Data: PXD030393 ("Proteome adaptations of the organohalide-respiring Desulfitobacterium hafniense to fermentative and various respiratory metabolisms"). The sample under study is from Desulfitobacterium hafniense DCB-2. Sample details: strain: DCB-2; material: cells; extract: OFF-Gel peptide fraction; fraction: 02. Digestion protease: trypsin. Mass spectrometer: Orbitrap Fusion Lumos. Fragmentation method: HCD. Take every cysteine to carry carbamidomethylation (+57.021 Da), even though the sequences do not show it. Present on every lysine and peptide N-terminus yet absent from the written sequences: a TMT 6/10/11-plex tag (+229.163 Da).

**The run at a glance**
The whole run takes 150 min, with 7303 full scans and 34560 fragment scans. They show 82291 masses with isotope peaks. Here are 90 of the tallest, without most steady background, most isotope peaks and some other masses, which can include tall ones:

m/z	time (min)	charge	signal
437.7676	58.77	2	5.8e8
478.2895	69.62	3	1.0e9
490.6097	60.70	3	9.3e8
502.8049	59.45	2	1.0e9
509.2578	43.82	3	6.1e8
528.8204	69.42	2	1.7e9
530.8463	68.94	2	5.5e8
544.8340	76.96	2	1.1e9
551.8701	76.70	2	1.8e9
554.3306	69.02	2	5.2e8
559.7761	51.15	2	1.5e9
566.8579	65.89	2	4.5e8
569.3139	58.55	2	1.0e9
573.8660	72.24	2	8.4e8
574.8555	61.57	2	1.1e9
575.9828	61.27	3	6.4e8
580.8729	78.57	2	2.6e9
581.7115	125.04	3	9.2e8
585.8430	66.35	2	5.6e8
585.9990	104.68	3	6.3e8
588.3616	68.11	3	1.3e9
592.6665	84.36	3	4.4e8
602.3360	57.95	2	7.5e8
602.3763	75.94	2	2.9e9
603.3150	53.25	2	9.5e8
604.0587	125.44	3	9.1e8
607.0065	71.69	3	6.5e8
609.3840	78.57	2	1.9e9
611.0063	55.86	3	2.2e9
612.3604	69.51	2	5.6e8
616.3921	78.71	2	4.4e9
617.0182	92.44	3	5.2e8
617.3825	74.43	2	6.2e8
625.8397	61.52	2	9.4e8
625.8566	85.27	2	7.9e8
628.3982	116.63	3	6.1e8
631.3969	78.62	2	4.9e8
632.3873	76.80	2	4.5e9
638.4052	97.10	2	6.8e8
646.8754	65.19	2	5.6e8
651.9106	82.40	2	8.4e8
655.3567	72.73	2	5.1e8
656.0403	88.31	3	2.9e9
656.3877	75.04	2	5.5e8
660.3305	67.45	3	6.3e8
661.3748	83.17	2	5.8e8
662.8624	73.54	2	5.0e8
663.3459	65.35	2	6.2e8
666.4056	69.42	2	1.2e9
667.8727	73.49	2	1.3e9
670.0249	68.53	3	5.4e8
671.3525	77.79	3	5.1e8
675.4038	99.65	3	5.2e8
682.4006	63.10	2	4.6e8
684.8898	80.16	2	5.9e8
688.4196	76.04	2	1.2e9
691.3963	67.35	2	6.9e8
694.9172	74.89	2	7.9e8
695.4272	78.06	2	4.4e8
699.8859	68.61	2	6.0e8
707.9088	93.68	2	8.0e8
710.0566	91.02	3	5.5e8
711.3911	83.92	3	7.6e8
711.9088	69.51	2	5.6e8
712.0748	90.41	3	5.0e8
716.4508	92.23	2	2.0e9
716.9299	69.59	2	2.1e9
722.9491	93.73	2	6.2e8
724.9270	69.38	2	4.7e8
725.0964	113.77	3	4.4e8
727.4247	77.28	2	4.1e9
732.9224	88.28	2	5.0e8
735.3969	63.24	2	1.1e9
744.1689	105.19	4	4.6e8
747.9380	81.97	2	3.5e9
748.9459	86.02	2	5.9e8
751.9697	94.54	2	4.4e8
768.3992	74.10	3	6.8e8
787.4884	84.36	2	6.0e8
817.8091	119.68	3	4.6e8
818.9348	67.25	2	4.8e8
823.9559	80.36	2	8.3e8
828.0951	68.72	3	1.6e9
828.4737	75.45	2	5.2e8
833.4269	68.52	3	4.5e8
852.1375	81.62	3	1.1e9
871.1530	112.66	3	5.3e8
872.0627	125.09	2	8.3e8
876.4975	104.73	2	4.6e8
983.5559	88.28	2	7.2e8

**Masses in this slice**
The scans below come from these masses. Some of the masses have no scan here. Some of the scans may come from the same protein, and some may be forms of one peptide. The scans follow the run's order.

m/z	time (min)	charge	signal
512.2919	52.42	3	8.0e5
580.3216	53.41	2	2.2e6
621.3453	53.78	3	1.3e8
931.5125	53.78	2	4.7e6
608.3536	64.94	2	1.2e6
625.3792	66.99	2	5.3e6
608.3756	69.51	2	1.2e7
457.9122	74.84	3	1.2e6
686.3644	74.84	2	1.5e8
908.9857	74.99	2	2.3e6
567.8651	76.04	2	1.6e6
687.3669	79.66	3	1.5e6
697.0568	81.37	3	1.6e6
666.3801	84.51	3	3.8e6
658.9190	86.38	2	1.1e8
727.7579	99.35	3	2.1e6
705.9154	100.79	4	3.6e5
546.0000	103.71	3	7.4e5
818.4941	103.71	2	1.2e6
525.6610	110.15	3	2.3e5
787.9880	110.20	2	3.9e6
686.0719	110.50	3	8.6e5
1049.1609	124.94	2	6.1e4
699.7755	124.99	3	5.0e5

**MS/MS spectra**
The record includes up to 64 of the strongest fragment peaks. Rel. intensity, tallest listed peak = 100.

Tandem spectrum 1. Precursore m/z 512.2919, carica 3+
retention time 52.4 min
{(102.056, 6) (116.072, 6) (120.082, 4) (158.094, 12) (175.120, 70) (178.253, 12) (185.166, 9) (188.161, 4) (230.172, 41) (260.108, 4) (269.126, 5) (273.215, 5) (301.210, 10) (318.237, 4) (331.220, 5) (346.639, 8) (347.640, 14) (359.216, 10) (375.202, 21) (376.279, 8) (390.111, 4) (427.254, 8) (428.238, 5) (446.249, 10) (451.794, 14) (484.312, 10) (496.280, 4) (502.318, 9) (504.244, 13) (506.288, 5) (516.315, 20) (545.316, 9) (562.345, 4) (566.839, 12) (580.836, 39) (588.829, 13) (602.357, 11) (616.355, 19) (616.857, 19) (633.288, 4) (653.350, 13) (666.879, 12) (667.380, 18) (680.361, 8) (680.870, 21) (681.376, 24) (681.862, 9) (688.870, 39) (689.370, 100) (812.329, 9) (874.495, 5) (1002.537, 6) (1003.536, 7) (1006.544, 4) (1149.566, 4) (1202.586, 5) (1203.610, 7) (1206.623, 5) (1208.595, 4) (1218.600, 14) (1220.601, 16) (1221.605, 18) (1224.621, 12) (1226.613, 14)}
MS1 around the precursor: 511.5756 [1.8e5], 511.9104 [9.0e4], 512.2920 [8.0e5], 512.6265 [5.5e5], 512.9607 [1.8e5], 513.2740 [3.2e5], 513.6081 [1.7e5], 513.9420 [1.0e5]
Likeliest peptide: ESVKEEAER (prob. 0.99)
From: Small ribosomal subunit protein uS2 (rpsB, B8FRG5)
Ions assigned:
  175.120 y1
  375.202 y3
  504.244 y4
  633.288 y5
  588.829 y8++
  359.216 b1
  446.249 b2
  545.316 b3
  451.794 b4++
  516.315 b5++
  580.836 b6++
  616.355 b7++
  158.094 y1-NH3
  428.238 b2-H2O
  331.220 a1
  506.288 parent-H2O+++
  102.056 E immonium
  230.172 whole tag
  616.857 b7++ M+1

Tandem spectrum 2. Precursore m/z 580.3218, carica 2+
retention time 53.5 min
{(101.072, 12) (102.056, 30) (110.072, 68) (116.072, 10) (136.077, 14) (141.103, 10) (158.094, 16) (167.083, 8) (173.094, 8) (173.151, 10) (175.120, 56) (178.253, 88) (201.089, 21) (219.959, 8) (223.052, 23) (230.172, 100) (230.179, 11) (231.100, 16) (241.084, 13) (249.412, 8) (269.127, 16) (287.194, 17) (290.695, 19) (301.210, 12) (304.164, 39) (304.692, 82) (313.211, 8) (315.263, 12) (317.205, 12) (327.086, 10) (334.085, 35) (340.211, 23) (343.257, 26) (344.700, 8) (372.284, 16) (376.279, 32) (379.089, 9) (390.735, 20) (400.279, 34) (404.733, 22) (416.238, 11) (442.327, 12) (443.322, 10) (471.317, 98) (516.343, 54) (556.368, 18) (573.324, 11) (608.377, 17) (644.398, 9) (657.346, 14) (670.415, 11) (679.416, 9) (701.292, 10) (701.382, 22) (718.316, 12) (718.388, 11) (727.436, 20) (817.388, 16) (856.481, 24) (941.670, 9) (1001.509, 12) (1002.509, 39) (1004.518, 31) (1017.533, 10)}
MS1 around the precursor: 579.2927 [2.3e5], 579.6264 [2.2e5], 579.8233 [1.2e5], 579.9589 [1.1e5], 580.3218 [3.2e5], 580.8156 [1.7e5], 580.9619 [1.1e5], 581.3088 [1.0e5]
Likeliest peptide: LVNNGEER (prob. 0.99)
From: Cd(2+)-exporting ATPase (Dhaf_0093, B8FY57)
Ions assigned:
  175.120 y1
  304.164 y2
  718.316 y6
  817.388 y7
  343.257 b1
  442.327 b2
  556.368 b3
  670.415 b4
  727.436 b5
  856.481 b6
  158.094 y1-NH3
  701.292 y6-NH3
  315.263 a1
  102.056 E immonium
  230.172 whole tag

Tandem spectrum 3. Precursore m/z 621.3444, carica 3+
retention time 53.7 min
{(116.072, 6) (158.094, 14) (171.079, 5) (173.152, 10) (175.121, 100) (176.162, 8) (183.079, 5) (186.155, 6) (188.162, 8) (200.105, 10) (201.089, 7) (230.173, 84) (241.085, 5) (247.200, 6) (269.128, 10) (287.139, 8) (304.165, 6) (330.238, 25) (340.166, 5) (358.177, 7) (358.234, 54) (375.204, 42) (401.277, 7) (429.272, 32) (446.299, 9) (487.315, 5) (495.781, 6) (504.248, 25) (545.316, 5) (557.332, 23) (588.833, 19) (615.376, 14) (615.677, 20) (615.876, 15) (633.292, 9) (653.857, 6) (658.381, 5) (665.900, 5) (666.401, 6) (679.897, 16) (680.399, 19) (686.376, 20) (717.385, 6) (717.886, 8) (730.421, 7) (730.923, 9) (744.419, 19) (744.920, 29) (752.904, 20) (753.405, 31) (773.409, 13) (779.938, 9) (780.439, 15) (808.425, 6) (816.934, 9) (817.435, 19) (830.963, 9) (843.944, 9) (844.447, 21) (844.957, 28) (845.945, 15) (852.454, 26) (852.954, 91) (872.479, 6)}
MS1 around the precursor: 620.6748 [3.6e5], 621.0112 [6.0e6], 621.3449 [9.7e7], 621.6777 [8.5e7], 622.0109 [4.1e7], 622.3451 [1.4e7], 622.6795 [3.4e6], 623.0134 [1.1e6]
Relative to scan 1, this peptide measures about 327.16 Da heavier. Recurring here: scan 1's y1, y3, y4, y5 and y8++. Moved by the same mass, divided by the ion's charge: that scan's b1 to 686.376 (b4 here), b2 to 773.409 (b5 here), b3 to 872.479 (b6 here), b4++ to 615.376 (b7++ here), b5++ to 679.897 (b8++ here).
Likeliest peptide: QAQESVKEEAER (prob. 0.99)
From: Small ribosomal subunit protein uS2 (rpsB, B8FRG5)
Ions assigned:
  175.121 y1
  304.165 y2
  375.204 y3
  504.248 y4
  633.292 y5
  495.781 y6++
  545.316 y7++
  588.833 y8++
  717.385 y10++
  752.904 y11++
  358.234 b1
  429.272 b2
  557.332 b3
  686.376 b4
  773.409 b5
  872.479 b6
  615.376 b7++
  679.897 b8++
  744.419 b9++
  779.938 b10++
  158.094 y1-NH3
  287.139 y2-NH3
  358.177 y3-NH3
  330.238 a1
  401.277 a2
  658.381 a4
  615.677 parent-NH3+++
  183.079 internal EA-H2O
  200.105 internal AQ
  201.089 internal EA
  487.315 internal KE
  230.173 whole tag
  615.876 b7++ M+1
  680.399 b8++ M+1
  717.886 y10++ M+1
  744.920 b9++ M+1
  753.405 y11++ M+1
  780.439 b10++ M+1

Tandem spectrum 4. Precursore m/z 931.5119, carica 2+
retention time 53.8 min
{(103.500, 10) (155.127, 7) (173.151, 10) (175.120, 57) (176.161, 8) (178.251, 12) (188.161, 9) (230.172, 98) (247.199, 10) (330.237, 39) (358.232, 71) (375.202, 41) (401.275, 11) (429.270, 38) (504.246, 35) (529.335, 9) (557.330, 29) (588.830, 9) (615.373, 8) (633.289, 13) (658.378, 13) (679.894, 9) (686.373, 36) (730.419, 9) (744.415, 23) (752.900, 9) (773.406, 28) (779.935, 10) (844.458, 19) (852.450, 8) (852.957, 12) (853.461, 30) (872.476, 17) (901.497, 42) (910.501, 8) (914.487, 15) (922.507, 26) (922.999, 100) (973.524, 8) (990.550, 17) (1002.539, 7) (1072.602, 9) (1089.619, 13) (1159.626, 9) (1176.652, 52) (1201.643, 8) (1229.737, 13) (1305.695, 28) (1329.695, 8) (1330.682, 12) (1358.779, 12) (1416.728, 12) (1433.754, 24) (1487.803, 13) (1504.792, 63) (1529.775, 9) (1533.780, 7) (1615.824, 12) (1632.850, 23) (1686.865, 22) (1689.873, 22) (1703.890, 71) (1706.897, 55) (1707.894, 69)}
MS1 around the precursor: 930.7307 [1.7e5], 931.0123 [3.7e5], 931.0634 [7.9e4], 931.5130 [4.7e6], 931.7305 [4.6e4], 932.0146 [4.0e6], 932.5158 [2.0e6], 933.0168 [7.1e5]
The same neutral mass as scan 3, in a different charge state and at about the same time. Shared peaks include that scan's b9++, b10++, y1, y3, y4, y5, y8++ and y11++.
Likeliest peptide: QAQESVKEEAER (prob. 0.99)
From: Small ribosomal subunit protein uS2 (rpsB, B8FRG5)
Ions assigned:
  175.120 y1
  375.202 y3
  504.246 y4
  633.289 y5
  990.550 y6
  1089.619 y7
  1176.652 y8
  588.830 y8++
  1305.695 y9
  1433.754 y10
  1504.792 y11
  752.900 y11++
  358.232 b1
  429.270 b2
  557.330 b3
  686.373 b4
  773.406 b5
  872.476 b6
  1229.737 b7
  615.373 b7++
  1358.779 b8
  679.894 b8++
  744.415 b9++
  779.935 b10++
  844.458 b11++
  973.524 y6-NH3
  1072.602 y7-NH3
  1159.626 y8-NH3
  1416.728 y10-NH3
  330.237 a1
  401.275 a2
  529.335 a3
  658.378 a4
  922.507 parent-H2O++
  922.999 parent-NH3++
  230.172 whole tag

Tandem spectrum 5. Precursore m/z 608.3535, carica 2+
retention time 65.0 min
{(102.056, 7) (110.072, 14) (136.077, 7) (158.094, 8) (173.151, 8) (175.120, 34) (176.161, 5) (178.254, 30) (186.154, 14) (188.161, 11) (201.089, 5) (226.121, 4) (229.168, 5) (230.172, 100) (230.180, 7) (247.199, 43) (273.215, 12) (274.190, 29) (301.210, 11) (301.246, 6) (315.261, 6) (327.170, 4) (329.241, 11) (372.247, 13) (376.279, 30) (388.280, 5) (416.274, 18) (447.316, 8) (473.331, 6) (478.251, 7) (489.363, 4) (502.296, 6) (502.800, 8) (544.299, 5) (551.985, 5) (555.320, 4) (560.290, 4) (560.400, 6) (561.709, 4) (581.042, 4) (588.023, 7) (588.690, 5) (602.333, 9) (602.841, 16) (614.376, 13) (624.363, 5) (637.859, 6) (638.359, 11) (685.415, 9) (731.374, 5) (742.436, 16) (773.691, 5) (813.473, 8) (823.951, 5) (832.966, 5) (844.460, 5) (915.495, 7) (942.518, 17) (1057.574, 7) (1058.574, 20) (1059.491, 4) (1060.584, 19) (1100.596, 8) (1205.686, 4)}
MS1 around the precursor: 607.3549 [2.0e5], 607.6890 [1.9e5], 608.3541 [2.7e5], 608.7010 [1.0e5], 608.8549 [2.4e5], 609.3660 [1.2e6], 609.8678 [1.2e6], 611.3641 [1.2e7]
Likeliest peptide: AALEAGAEVR (prob. 0.99)
From: S-adenosylmethionine decarboxylase proenzyme (speH, B8G2N3)
Ions assigned:
  175.120 y1
  274.190 y2
  602.333 y6
  731.374 y7
  844.460 y8
  915.495 y9
  301.210 b1
  372.247 b2
  614.376 b4
  685.415 b5
  742.436 b6
  813.473 b7
  942.518 b8
  158.094 y1-NH3
  273.215 a1
  102.056 E immonium
  230.172 whole tag

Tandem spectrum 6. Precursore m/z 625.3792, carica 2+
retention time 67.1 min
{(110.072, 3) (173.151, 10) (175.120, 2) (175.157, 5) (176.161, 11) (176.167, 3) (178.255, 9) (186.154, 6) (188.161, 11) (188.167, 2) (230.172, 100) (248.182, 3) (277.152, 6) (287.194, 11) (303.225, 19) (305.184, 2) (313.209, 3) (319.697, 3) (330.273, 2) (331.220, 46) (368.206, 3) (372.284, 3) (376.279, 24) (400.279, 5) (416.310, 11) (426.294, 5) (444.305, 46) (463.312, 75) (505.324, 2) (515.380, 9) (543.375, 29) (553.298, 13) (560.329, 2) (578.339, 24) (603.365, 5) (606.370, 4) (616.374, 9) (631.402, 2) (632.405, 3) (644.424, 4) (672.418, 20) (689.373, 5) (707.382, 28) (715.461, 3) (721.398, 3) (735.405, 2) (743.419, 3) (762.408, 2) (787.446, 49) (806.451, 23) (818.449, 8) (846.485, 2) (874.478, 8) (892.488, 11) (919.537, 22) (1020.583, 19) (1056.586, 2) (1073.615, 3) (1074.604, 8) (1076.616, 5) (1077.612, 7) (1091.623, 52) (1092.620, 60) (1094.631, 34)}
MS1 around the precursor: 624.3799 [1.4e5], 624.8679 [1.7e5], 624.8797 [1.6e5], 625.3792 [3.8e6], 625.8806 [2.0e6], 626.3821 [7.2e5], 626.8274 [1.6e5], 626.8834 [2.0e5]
Likeliest peptide: TLVEDSK (prob. 0.99)
From: Flavodoxin-like fold domain-containing protein (Dhaf_2133, B8FS31)
Ions assigned:
  376.279 y1
  463.312 y2
  578.339 y3
  707.382 y4
  806.451 y5
  919.537 y6
  331.220 b1
  444.305 b2
  543.375 b3
  672.418 b4
  787.446 b5
  874.478 b6
  560.329 y3-H2O
  689.373 y4-H2O
  426.294 b2-H2O
  303.225 a1
  416.310 a2
  515.380 a3
  644.424 a4
  846.485 a6
  616.374 parent-H2O++
  230.172 whole tag

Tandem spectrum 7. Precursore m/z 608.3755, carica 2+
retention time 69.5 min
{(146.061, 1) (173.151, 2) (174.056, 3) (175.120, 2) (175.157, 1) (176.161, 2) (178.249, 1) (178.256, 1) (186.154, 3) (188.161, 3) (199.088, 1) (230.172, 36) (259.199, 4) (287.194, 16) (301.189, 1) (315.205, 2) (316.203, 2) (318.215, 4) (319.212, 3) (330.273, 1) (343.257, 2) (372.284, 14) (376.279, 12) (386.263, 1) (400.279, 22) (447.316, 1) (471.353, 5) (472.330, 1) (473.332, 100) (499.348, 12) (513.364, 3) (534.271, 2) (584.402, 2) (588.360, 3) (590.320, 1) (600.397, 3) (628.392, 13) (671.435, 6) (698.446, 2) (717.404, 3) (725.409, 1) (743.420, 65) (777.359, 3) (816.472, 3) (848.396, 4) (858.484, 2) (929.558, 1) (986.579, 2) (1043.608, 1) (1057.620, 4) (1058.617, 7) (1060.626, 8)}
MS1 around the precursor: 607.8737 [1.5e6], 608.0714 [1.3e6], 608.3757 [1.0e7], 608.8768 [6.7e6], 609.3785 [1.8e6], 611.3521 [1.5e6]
Likeliest peptide: GLVEDPK (prob. 0.99)
From: S-adenosylmethionine decarboxylase proenzyme (speH, B8G2N3)
Ions assigned:
  376.279 y1
  473.332 y2
  588.360 y3
  717.404 y4
  816.472 y5
  929.558 y6
  287.194 b1
  400.279 b2
  499.348 b3
  628.392 b4
  743.420 b5
  725.409 b5-H2O
  259.199 a1
  372.284 a2
  471.353 a3
  600.397 a4
  230.172 whole tag

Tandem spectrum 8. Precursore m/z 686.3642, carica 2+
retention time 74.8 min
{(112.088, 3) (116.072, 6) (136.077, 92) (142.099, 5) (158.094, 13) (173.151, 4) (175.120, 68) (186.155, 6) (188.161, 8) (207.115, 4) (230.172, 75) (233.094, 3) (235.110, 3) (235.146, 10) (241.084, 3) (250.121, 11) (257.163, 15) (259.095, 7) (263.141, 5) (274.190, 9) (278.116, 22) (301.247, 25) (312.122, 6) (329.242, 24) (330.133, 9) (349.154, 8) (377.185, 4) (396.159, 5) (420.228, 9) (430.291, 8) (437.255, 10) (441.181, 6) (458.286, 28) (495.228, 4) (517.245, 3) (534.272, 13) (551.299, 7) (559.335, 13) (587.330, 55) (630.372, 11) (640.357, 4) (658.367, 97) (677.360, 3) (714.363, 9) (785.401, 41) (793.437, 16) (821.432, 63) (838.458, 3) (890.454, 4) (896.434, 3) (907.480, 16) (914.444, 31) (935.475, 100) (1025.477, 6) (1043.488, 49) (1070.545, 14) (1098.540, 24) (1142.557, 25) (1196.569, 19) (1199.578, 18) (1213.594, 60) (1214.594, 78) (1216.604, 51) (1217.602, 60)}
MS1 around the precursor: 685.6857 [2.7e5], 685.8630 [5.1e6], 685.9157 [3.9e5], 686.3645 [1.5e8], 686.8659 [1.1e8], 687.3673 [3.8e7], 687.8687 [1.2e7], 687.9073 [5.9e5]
Likeliest peptide: VEEAYNYVR (prob. 0.99)
From: Small ribosomal subunit protein uS2 (rpsB, B8FRG5)
Ions assigned:
  175.120 y1
  274.190 y2
  437.255 y3
  551.299 y4
  714.363 y5
  785.401 y6
  914.444 y7
  1043.488 y8
  329.242 b1
  458.286 b2
  587.330 b3
  658.367 b4
  821.432 b5
  935.475 b6
  1098.540 b7
  158.094 y1-NH3
  257.163 y2-NH3
  420.228 y3-NH3
  534.272 y4-NH3
  896.434 y7-H2O
  1025.477 y8-H2O
  640.357 b4-H2O
  301.247 a1
  430.291 a2
  559.335 a3
  630.372 a4
  793.437 a5
  907.480 a6
  1070.545 a7
  677.360 parent-H2O++
  207.115 internal AY-CO
  235.110 internal AY
  235.146 internal YV-CO
  241.084 internal EE-H2O
  250.121 internal YN-CO
  259.095 internal EE
  263.141 internal YV
  278.116 internal YN
  312.122 internal EEA-H2O
  330.133 internal EEA
  349.154 internal AYN
  377.185 internal NYV
  441.181 internal YNY
  112.088 R-NH3 immonium
  136.077 Y immonium
  230.172 whole tag

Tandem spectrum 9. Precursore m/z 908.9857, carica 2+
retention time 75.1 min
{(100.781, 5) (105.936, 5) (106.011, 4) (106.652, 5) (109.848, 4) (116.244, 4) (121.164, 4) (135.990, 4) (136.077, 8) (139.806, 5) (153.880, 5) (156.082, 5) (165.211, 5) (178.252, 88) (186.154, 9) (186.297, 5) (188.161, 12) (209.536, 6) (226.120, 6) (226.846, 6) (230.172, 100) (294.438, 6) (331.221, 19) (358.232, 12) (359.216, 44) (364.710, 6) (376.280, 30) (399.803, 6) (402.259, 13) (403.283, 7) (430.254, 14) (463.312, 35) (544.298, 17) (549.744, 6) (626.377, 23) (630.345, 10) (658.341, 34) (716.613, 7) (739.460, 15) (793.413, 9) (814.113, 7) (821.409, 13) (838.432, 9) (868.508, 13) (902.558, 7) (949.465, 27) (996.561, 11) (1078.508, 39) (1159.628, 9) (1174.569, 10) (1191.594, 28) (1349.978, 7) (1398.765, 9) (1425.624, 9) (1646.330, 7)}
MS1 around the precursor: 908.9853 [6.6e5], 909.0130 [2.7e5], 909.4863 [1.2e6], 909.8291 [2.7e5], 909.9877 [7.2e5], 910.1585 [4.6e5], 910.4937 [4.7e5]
Likeliest peptide: EANNYQELYSK (prob. 0.99)
From: REase associating with pPIWI RE domain-containing protein (Dhaf_0645, B8FVS4)
Ions assigned:
  376.280 y1
  463.312 y2
  626.377 y3
  739.460 y4
  868.508 y5
  996.561 y6
  1159.628 y7
  359.216 b1
  430.254 b2
  544.298 b3
  658.341 b4
  821.409 b5
  949.465 b6
  1078.508 b7
  1191.594 b8
  1174.569 b8-NH3
  331.221 a1
  402.259 a2
  630.345 a4
  793.413 a5
  136.077 Y immonium
  230.172 whole tag

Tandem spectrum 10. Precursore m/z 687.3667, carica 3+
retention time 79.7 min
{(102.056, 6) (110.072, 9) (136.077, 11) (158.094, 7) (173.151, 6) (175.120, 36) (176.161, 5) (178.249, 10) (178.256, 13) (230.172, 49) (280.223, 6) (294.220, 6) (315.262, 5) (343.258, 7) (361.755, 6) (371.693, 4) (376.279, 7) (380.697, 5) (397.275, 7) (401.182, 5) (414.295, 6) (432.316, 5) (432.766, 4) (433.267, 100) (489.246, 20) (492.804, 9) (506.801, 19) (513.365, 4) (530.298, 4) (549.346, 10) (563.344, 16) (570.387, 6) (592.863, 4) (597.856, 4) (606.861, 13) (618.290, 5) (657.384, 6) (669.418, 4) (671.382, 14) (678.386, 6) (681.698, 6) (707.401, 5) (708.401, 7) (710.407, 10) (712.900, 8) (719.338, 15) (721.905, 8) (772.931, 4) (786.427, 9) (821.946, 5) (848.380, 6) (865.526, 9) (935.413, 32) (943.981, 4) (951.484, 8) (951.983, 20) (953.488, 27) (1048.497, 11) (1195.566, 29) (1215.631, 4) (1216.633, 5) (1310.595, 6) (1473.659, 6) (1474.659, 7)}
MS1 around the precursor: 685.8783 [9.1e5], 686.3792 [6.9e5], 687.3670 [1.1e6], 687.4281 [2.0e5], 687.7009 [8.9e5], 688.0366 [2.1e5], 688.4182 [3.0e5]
Likeliest peptide: KYDFLSETEANER (prob. 0.99)
From: Metal dependent phosphohydrolase (Dhaf_0175, B8FZG0)
Ions assigned:
  175.120 y1
  489.246 y4
  618.290 y5
  719.338 y6
  848.380 y7
  935.413 y8
  1048.497 y9
  1195.566 y10
  1310.595 y11
  1473.659 y12
  294.220 b1++
  865.526 b3
  433.267 b3++
  506.801 b4++
  563.344 b5++
  606.861 b6++
  671.382 b7++
  721.905 b8++
  786.427 b9++
  821.946 b10++
  158.094 y1-NH3
  401.182 y3-NH3
  597.856 b6-H2O++
  712.900 b8-H2O++
  681.698 parent-NH3+++
  102.056 E immonium
  136.077 Y immonium
  230.172 whole tag
  1474.659 y12 M+1

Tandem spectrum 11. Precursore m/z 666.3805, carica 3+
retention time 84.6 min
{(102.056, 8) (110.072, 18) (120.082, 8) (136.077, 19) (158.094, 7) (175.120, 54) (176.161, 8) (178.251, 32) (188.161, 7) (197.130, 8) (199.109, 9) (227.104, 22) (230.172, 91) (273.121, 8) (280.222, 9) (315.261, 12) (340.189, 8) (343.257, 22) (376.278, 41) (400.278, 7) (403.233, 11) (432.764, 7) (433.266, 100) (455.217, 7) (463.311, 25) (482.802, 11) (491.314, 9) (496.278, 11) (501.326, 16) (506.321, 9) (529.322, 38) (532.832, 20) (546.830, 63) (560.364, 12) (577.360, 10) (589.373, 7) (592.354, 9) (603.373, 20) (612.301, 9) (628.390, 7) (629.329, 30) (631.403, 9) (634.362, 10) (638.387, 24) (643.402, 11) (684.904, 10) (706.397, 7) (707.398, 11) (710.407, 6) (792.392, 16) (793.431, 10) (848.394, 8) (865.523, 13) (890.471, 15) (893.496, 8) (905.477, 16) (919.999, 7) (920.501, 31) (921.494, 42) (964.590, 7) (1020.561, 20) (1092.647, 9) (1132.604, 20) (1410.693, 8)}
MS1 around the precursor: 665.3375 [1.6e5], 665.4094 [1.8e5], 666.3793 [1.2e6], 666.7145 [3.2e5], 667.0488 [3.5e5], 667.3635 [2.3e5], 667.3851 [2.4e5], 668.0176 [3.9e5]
Likeliest peptide: KYDVQLYPEIDR (prob. 0.99)
From: REase associating with pPIWI RE domain-containing protein (Dhaf_0645, B8FVS4)
Ions assigned:
  175.120 y1
  403.233 y3
  629.329 y5
  792.392 y6
  905.477 y7
  1132.604 y9
  1410.693 y11
  865.523 b3
  433.266 b3++
  964.590 b4
  482.802 b4++
  1092.647 b5
  546.830 b5++
  603.373 b6++
  684.904 b7++
  158.094 y1-NH3
  273.121 y2-NH3
  612.301 y5-NH3
  340.189 internal PEI
  455.217 internal PEID
  102.056 E immonium
  136.077 Y immonium
  230.172 whole tag

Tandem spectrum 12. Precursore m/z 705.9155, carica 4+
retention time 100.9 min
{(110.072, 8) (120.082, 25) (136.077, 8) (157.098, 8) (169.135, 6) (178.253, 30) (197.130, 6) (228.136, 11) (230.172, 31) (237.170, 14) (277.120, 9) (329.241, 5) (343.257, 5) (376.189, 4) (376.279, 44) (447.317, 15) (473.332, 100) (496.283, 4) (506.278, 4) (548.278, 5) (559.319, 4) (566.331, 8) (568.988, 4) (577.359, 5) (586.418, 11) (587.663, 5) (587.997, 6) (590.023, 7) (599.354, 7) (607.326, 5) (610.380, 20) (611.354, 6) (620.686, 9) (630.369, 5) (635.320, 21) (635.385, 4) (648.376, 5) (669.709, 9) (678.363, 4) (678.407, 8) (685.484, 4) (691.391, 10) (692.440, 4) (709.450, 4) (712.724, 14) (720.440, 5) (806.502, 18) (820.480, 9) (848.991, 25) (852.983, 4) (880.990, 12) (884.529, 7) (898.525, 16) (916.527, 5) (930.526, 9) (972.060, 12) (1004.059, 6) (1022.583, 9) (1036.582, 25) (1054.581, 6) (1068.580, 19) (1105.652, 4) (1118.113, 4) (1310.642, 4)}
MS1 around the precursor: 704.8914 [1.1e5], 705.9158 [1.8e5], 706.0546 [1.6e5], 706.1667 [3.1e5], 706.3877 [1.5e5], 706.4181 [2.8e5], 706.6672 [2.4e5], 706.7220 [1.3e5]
Likeliest peptide: LRELEKM[+15.9949]EAEGVFEVLPK (prob. 0.90)
From: Small ribosomal subunit protein uS2 (rpsB, B8FRG5)
Ions assigned:
  376.279 y1
  473.332 y2
  237.170 y2++
  586.418 y3
  685.484 y4
  343.257 b1
  880.990 b11++
  587.663 b11+++
  930.526 b12++
  620.686 b12+++
  1004.059 b13++
  669.709 b13+++
  1068.580 b14++
  712.724 b14+++
  1118.113 b15++
  157.098 internal GV
  277.120 internal FE
  376.189 internal VFE
  120.082 F immonium
  230.172 whole tag
  587.997 b11+++ M+1

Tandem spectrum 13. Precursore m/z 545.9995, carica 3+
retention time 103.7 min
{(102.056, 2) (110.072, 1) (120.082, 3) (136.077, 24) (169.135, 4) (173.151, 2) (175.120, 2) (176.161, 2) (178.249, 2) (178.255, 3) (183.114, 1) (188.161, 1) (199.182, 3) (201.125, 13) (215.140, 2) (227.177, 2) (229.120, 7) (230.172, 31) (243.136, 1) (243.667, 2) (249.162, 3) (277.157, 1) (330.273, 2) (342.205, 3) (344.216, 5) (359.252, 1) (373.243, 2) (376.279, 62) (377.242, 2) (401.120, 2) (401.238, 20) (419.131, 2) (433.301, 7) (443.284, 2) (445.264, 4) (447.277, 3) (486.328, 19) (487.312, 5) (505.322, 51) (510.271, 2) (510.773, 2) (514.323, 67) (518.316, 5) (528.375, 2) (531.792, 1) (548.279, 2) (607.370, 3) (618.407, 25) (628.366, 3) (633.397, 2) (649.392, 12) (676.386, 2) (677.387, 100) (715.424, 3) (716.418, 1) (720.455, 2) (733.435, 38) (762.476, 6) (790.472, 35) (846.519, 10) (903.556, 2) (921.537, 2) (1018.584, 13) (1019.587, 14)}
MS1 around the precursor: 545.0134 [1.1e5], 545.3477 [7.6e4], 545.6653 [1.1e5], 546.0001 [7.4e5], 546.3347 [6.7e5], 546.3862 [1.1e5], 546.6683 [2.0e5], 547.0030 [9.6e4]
Likeliest peptide: NGIYIIDLQ[+0.9840]K (prob. 0.99)
From: Small ribosomal subunit protein uS2 (rpsB, B8FRG5)
Ions assigned:
  376.279 y1
  505.322 y2
  618.407 y3
  733.435 y4
  846.519 y5
  344.216 b1
  401.238 b2
  514.323 b3
  677.387 b4
  790.472 b5
  903.556 b6
  1018.584 b7
  359.252 y1-NH3
  487.312 y2-H2O
  715.424 y4-H2O
  373.243 a2
  486.328 a3
  649.392 a4
  762.476 a5
  199.182 internal II-CO
  201.125 internal ID-CO
  215.140 internal LQ[+0.9840]-CO
  227.177 internal II
  229.120 internal ID
  243.136 internal LQ[+0.9840]
  249.162 internal IY-CO
  277.157 internal IY
  342.205 internal IID
  136.077 Y immonium
  230.172 whole tag
  1019.587 b7 M+1

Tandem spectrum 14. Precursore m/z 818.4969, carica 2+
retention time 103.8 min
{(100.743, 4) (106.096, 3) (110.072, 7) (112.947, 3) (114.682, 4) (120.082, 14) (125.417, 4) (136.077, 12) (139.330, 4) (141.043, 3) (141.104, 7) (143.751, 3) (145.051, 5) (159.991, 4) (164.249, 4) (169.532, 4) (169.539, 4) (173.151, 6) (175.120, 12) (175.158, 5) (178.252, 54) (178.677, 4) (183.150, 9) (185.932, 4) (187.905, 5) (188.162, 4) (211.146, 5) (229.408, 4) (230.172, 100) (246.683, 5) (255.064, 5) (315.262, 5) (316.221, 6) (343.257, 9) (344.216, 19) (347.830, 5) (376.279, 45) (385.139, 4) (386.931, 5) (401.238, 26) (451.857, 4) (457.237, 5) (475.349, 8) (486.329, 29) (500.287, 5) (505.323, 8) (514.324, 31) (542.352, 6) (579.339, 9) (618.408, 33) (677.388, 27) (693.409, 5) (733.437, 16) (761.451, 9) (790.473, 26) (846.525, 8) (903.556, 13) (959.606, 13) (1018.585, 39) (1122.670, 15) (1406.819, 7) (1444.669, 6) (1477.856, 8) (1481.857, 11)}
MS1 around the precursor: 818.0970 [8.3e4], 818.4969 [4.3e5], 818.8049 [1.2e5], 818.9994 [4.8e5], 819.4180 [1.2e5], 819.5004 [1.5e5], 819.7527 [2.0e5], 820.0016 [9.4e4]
Same neutral mass as scan 13, at another charge and at about the same time. Shared peaks include scan 13's b5, b6, b7, y1, y2, y3, y4 and y5.
Likeliest peptide: NGIYIIDLQ[+0.9840]K (prob. 0.99)
From: Small ribosomal subunit protein uS2 (rpsB, B8FRG5)
Ions assigned:
  376.279 y1
  505.323 y2
  618.408 y3
  733.437 y4
  846.525 y5
  959.606 y6
  1122.670 y7
  344.216 b1
  401.238 b2
  514.324 b3
  677.388 b4
  790.473 b5
  903.556 b6
  1018.585 b7
  316.221 a1
  486.329 a3
  136.077 Y immonium
  230.172 whole tag

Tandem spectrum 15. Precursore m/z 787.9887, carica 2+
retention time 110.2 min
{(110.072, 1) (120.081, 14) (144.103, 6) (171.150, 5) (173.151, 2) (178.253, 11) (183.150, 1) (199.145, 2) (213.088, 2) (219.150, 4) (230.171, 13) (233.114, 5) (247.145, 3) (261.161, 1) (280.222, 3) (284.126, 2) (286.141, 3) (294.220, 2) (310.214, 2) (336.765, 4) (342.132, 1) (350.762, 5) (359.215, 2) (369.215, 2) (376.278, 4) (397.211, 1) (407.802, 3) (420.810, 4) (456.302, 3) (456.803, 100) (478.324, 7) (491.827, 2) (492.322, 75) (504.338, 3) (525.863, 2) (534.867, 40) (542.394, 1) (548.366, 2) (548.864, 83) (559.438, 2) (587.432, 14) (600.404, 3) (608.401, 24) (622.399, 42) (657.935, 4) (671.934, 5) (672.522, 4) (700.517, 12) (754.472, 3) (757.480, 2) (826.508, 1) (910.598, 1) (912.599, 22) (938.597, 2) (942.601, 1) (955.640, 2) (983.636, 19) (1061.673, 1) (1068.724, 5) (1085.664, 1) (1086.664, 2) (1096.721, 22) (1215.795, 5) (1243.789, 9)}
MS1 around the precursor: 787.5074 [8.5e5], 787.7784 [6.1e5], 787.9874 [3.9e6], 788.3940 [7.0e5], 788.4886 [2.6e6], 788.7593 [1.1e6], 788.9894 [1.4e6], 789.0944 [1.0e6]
Likeliest peptide: KLPDALFVVD (prob. 0.99)
From: Small ribosomal subunit protein uS2 (rpsB, B8FRG5)
Ions assigned:
  233.114 y2
  587.432 b1
  700.517 b2
  912.599 b4
  983.636 b5
  492.322 b5++
  1096.721 b6
  548.864 b6++
  1243.789 b7
  622.399 b7++
  671.934 b8++
  559.438 a1
  672.522 a2
  955.640 a5
  1068.724 a6
  1215.795 a7
  171.150 internal VV-CO
  199.145 internal VV
  213.088 internal PD
  219.150 internal FV-CO
  247.145 internal FV
  261.161 internal LF
  284.126 internal PDA
  397.211 internal LPDA
  120.081 F immonium
  230.171 whole tag

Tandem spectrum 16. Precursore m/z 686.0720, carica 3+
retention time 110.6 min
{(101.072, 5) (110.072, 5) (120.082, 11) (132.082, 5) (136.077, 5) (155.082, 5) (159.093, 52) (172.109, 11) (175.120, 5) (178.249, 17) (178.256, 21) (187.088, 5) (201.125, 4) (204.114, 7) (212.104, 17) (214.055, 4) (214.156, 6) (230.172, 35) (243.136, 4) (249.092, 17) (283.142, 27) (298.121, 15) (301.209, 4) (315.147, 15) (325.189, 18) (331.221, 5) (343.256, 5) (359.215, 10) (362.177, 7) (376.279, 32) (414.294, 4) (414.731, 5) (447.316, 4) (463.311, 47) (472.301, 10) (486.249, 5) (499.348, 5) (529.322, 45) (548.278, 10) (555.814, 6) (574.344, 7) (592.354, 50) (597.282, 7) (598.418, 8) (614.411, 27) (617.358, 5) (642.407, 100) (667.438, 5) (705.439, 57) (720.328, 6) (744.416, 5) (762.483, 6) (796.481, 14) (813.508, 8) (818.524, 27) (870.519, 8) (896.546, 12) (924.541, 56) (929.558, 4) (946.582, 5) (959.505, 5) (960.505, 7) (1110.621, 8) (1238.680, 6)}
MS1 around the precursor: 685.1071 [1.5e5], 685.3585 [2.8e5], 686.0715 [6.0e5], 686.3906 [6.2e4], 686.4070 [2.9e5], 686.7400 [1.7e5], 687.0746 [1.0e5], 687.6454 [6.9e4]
Likeliest peptide: ELGLPGQWQIIESK (prob. 0.99)
From: Nitroreductase (Dhaf_2590, B8FVA8)
Ions assigned:
  376.279 y1
  463.311 y2
  592.354 y3
  705.439 y4
  818.524 y5
  946.582 y6
  359.215 b1
  472.301 b2
  529.322 b3
  642.407 b4
  796.481 b6
  924.541 b7
  1110.621 b8
  1238.680 b9
  574.344 y3-H2O
  929.558 y6-NH3
  331.221 a1
  614.411 a4
  896.546 a7
  155.082 internal PG
  243.136 internal IE
  283.142 internal PGQ
  315.147 internal QW
  325.189 internal GLPG
  597.282 internal PGQWQ
  101.072 Q immonium
  159.093 W immonium
  230.172 whole tag

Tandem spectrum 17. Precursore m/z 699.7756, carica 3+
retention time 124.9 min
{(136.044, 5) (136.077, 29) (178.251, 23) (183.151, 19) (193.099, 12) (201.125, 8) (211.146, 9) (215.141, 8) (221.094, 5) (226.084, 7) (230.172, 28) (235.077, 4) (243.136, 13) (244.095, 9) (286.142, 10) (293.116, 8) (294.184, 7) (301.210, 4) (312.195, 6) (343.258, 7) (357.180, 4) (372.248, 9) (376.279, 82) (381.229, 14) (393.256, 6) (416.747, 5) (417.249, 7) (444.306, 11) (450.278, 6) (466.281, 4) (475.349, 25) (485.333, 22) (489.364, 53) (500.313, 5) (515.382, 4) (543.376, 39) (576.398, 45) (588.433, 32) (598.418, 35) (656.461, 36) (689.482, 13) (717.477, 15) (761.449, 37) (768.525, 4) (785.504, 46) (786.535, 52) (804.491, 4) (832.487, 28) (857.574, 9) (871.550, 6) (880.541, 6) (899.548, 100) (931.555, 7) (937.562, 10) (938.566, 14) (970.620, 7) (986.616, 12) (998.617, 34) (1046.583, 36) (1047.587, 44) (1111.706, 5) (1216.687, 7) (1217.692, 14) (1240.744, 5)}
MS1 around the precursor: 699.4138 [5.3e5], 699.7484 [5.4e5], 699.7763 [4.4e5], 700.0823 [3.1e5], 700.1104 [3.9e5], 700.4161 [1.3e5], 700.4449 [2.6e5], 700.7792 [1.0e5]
Likeliest peptide: LTVLENVIEAPLTVK (prob. 0.99)
From: ABC transporter related (Dhaf_4548, B8FWQ1)
Ions assigned:
  376.279 y1
  475.349 y2
  576.398 y3
  689.482 y4
  786.535 y5
  857.574 y6
  986.616 y7
  343.258 b1
  444.306 b2
  543.376 b3
  656.461 b4
  785.504 b5
  899.548 b6
  998.617 b7
  1111.706 b8
  1240.744 b9
  768.525 y5-H2O
  515.382 a3
  871.550 a6
  970.620 a7
  183.151 internal PL-CO
  201.125 internal TV
  211.146 internal PL
  215.141 internal LT
  226.084 internal EN-H2O
  243.136 internal LE
  244.095 internal EN
  294.184 internal PLT-H2O
  312.195 internal PLT
  357.180 internal LEN
  230.172 whole tag

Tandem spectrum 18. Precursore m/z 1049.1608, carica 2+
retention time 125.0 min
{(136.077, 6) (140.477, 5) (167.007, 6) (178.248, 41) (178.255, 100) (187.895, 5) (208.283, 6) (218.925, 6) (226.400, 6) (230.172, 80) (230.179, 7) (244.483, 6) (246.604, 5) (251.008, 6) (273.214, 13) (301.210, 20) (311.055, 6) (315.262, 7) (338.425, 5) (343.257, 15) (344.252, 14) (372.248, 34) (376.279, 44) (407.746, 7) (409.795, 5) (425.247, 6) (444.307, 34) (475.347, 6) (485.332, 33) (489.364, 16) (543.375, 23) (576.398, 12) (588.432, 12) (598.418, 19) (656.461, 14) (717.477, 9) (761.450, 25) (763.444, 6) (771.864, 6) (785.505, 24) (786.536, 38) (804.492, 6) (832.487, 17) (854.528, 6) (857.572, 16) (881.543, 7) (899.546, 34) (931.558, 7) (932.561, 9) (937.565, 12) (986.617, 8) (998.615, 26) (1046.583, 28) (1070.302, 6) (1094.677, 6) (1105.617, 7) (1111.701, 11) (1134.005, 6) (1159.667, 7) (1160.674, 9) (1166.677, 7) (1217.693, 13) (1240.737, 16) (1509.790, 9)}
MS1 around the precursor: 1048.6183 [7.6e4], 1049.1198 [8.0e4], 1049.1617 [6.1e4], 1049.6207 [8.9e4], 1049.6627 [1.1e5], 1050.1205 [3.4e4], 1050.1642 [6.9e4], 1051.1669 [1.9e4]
The same neutral mass as scan 17, in a different charge state and at about the same time. Recurring here: scan 17's b8, b9, y1, y2, y3, y5, y6 and y7.
Likeliest peptide: LTVLENVIEAPLTVK (prob. 0.99)
From: ABC transporter related (Dhaf_4548, B8FWQ1)
Ions assigned:
  376.279 y1
  475.347 y2
  576.398 y3
  786.536 y5
  857.572 y6
  986.617 y7
  343.257 b1
  444.307 b2
  543.375 b3
  656.461 b4
  785.505 b5
  899.546 b6
  998.615 b7
  1111.701 b8
  1240.737 b9
  881.543 b6-H2O
  1094.677 b8-NH3
  315.262 a1
  230.172 whole tag

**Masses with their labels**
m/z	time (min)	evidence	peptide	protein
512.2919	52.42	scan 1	ESVKEEAER	rpsB
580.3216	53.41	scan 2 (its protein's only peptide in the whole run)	LVNNGEER	Cd(2+)-exporting ATPase (B8FY57) (rests on one peptide)
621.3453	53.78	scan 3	QAQESVKEEAER	rpsB
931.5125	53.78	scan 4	QAQESVKEEAER	rpsB
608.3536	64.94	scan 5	AALEAGAEVR	speH
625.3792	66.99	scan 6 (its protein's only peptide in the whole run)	TLVEDSK	Flavodoxin-like fold domain-containing protein (B8FS31) (rests on one peptide)
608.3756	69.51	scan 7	GLVEDPK	speH
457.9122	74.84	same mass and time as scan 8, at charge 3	VEEAYNYVR	rpsB
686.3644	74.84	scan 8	VEEAYNYVR	rpsB
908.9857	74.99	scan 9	EANNYQELYSK	REase associating with pPIWI RE domain-containing protein (B8FVS4)
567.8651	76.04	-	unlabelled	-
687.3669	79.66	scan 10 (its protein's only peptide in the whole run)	KYDFLSETEANER	Metal dependent phosphohydrolase (B8FZG0) (rests on one peptide)
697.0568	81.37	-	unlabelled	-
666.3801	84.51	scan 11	KYDVQLYPEIDR	REase associating with pPIWI RE domain-containing protein (B8FVS4)
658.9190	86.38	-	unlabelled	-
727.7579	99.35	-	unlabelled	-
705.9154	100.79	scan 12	LRELEKM[+15.9949]EAEGVFEVLPK	rpsB
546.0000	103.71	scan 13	NGIYIIDLQ[+0.9840]K	rpsB
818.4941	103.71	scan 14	NGIYIIDLQ[+0.9840]K	rpsB
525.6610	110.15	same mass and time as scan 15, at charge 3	KLPDALFVVD	rpsB
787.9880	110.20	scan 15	KLPDALFVVD	rpsB
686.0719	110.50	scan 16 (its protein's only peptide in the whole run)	ELGLPGQWQIIESK	Nitroreductase (B8FVA8) (rests on one peptide)
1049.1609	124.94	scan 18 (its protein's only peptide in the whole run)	LTVLENVIEAPLTVK	ABC transporter related (B8FWQ1) (rests on one peptide)
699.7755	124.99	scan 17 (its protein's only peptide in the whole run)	LTVLENVIEAPLTVK	ABC transporter related (B8FWQ1) (rests on one peptide)

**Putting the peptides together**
- Scans 1, 3, 4, 8, 12, 13, 14 and 15: 6 peptides of Small ribosomal subunit protein uS2 (rpsB, B8FRG5). These scans cover residues 36-45, 50-58, 75-86, 114-131 and 156-165 of its 244 residues.
- Scans 5 and 7: 2 peptides of S-adenosylmethionine decarboxylase proenzyme (speH, B8G2N3). These scans cover residues 34-43 and 114-120 of its 125 residues.
- Scans 9 and 11: 2 peptides of REase associating with pPIWI RE domain-containing protein (Dhaf_0645, B8FVS4). These scans cover residues 122-132 and 253-264 of its 354 residues.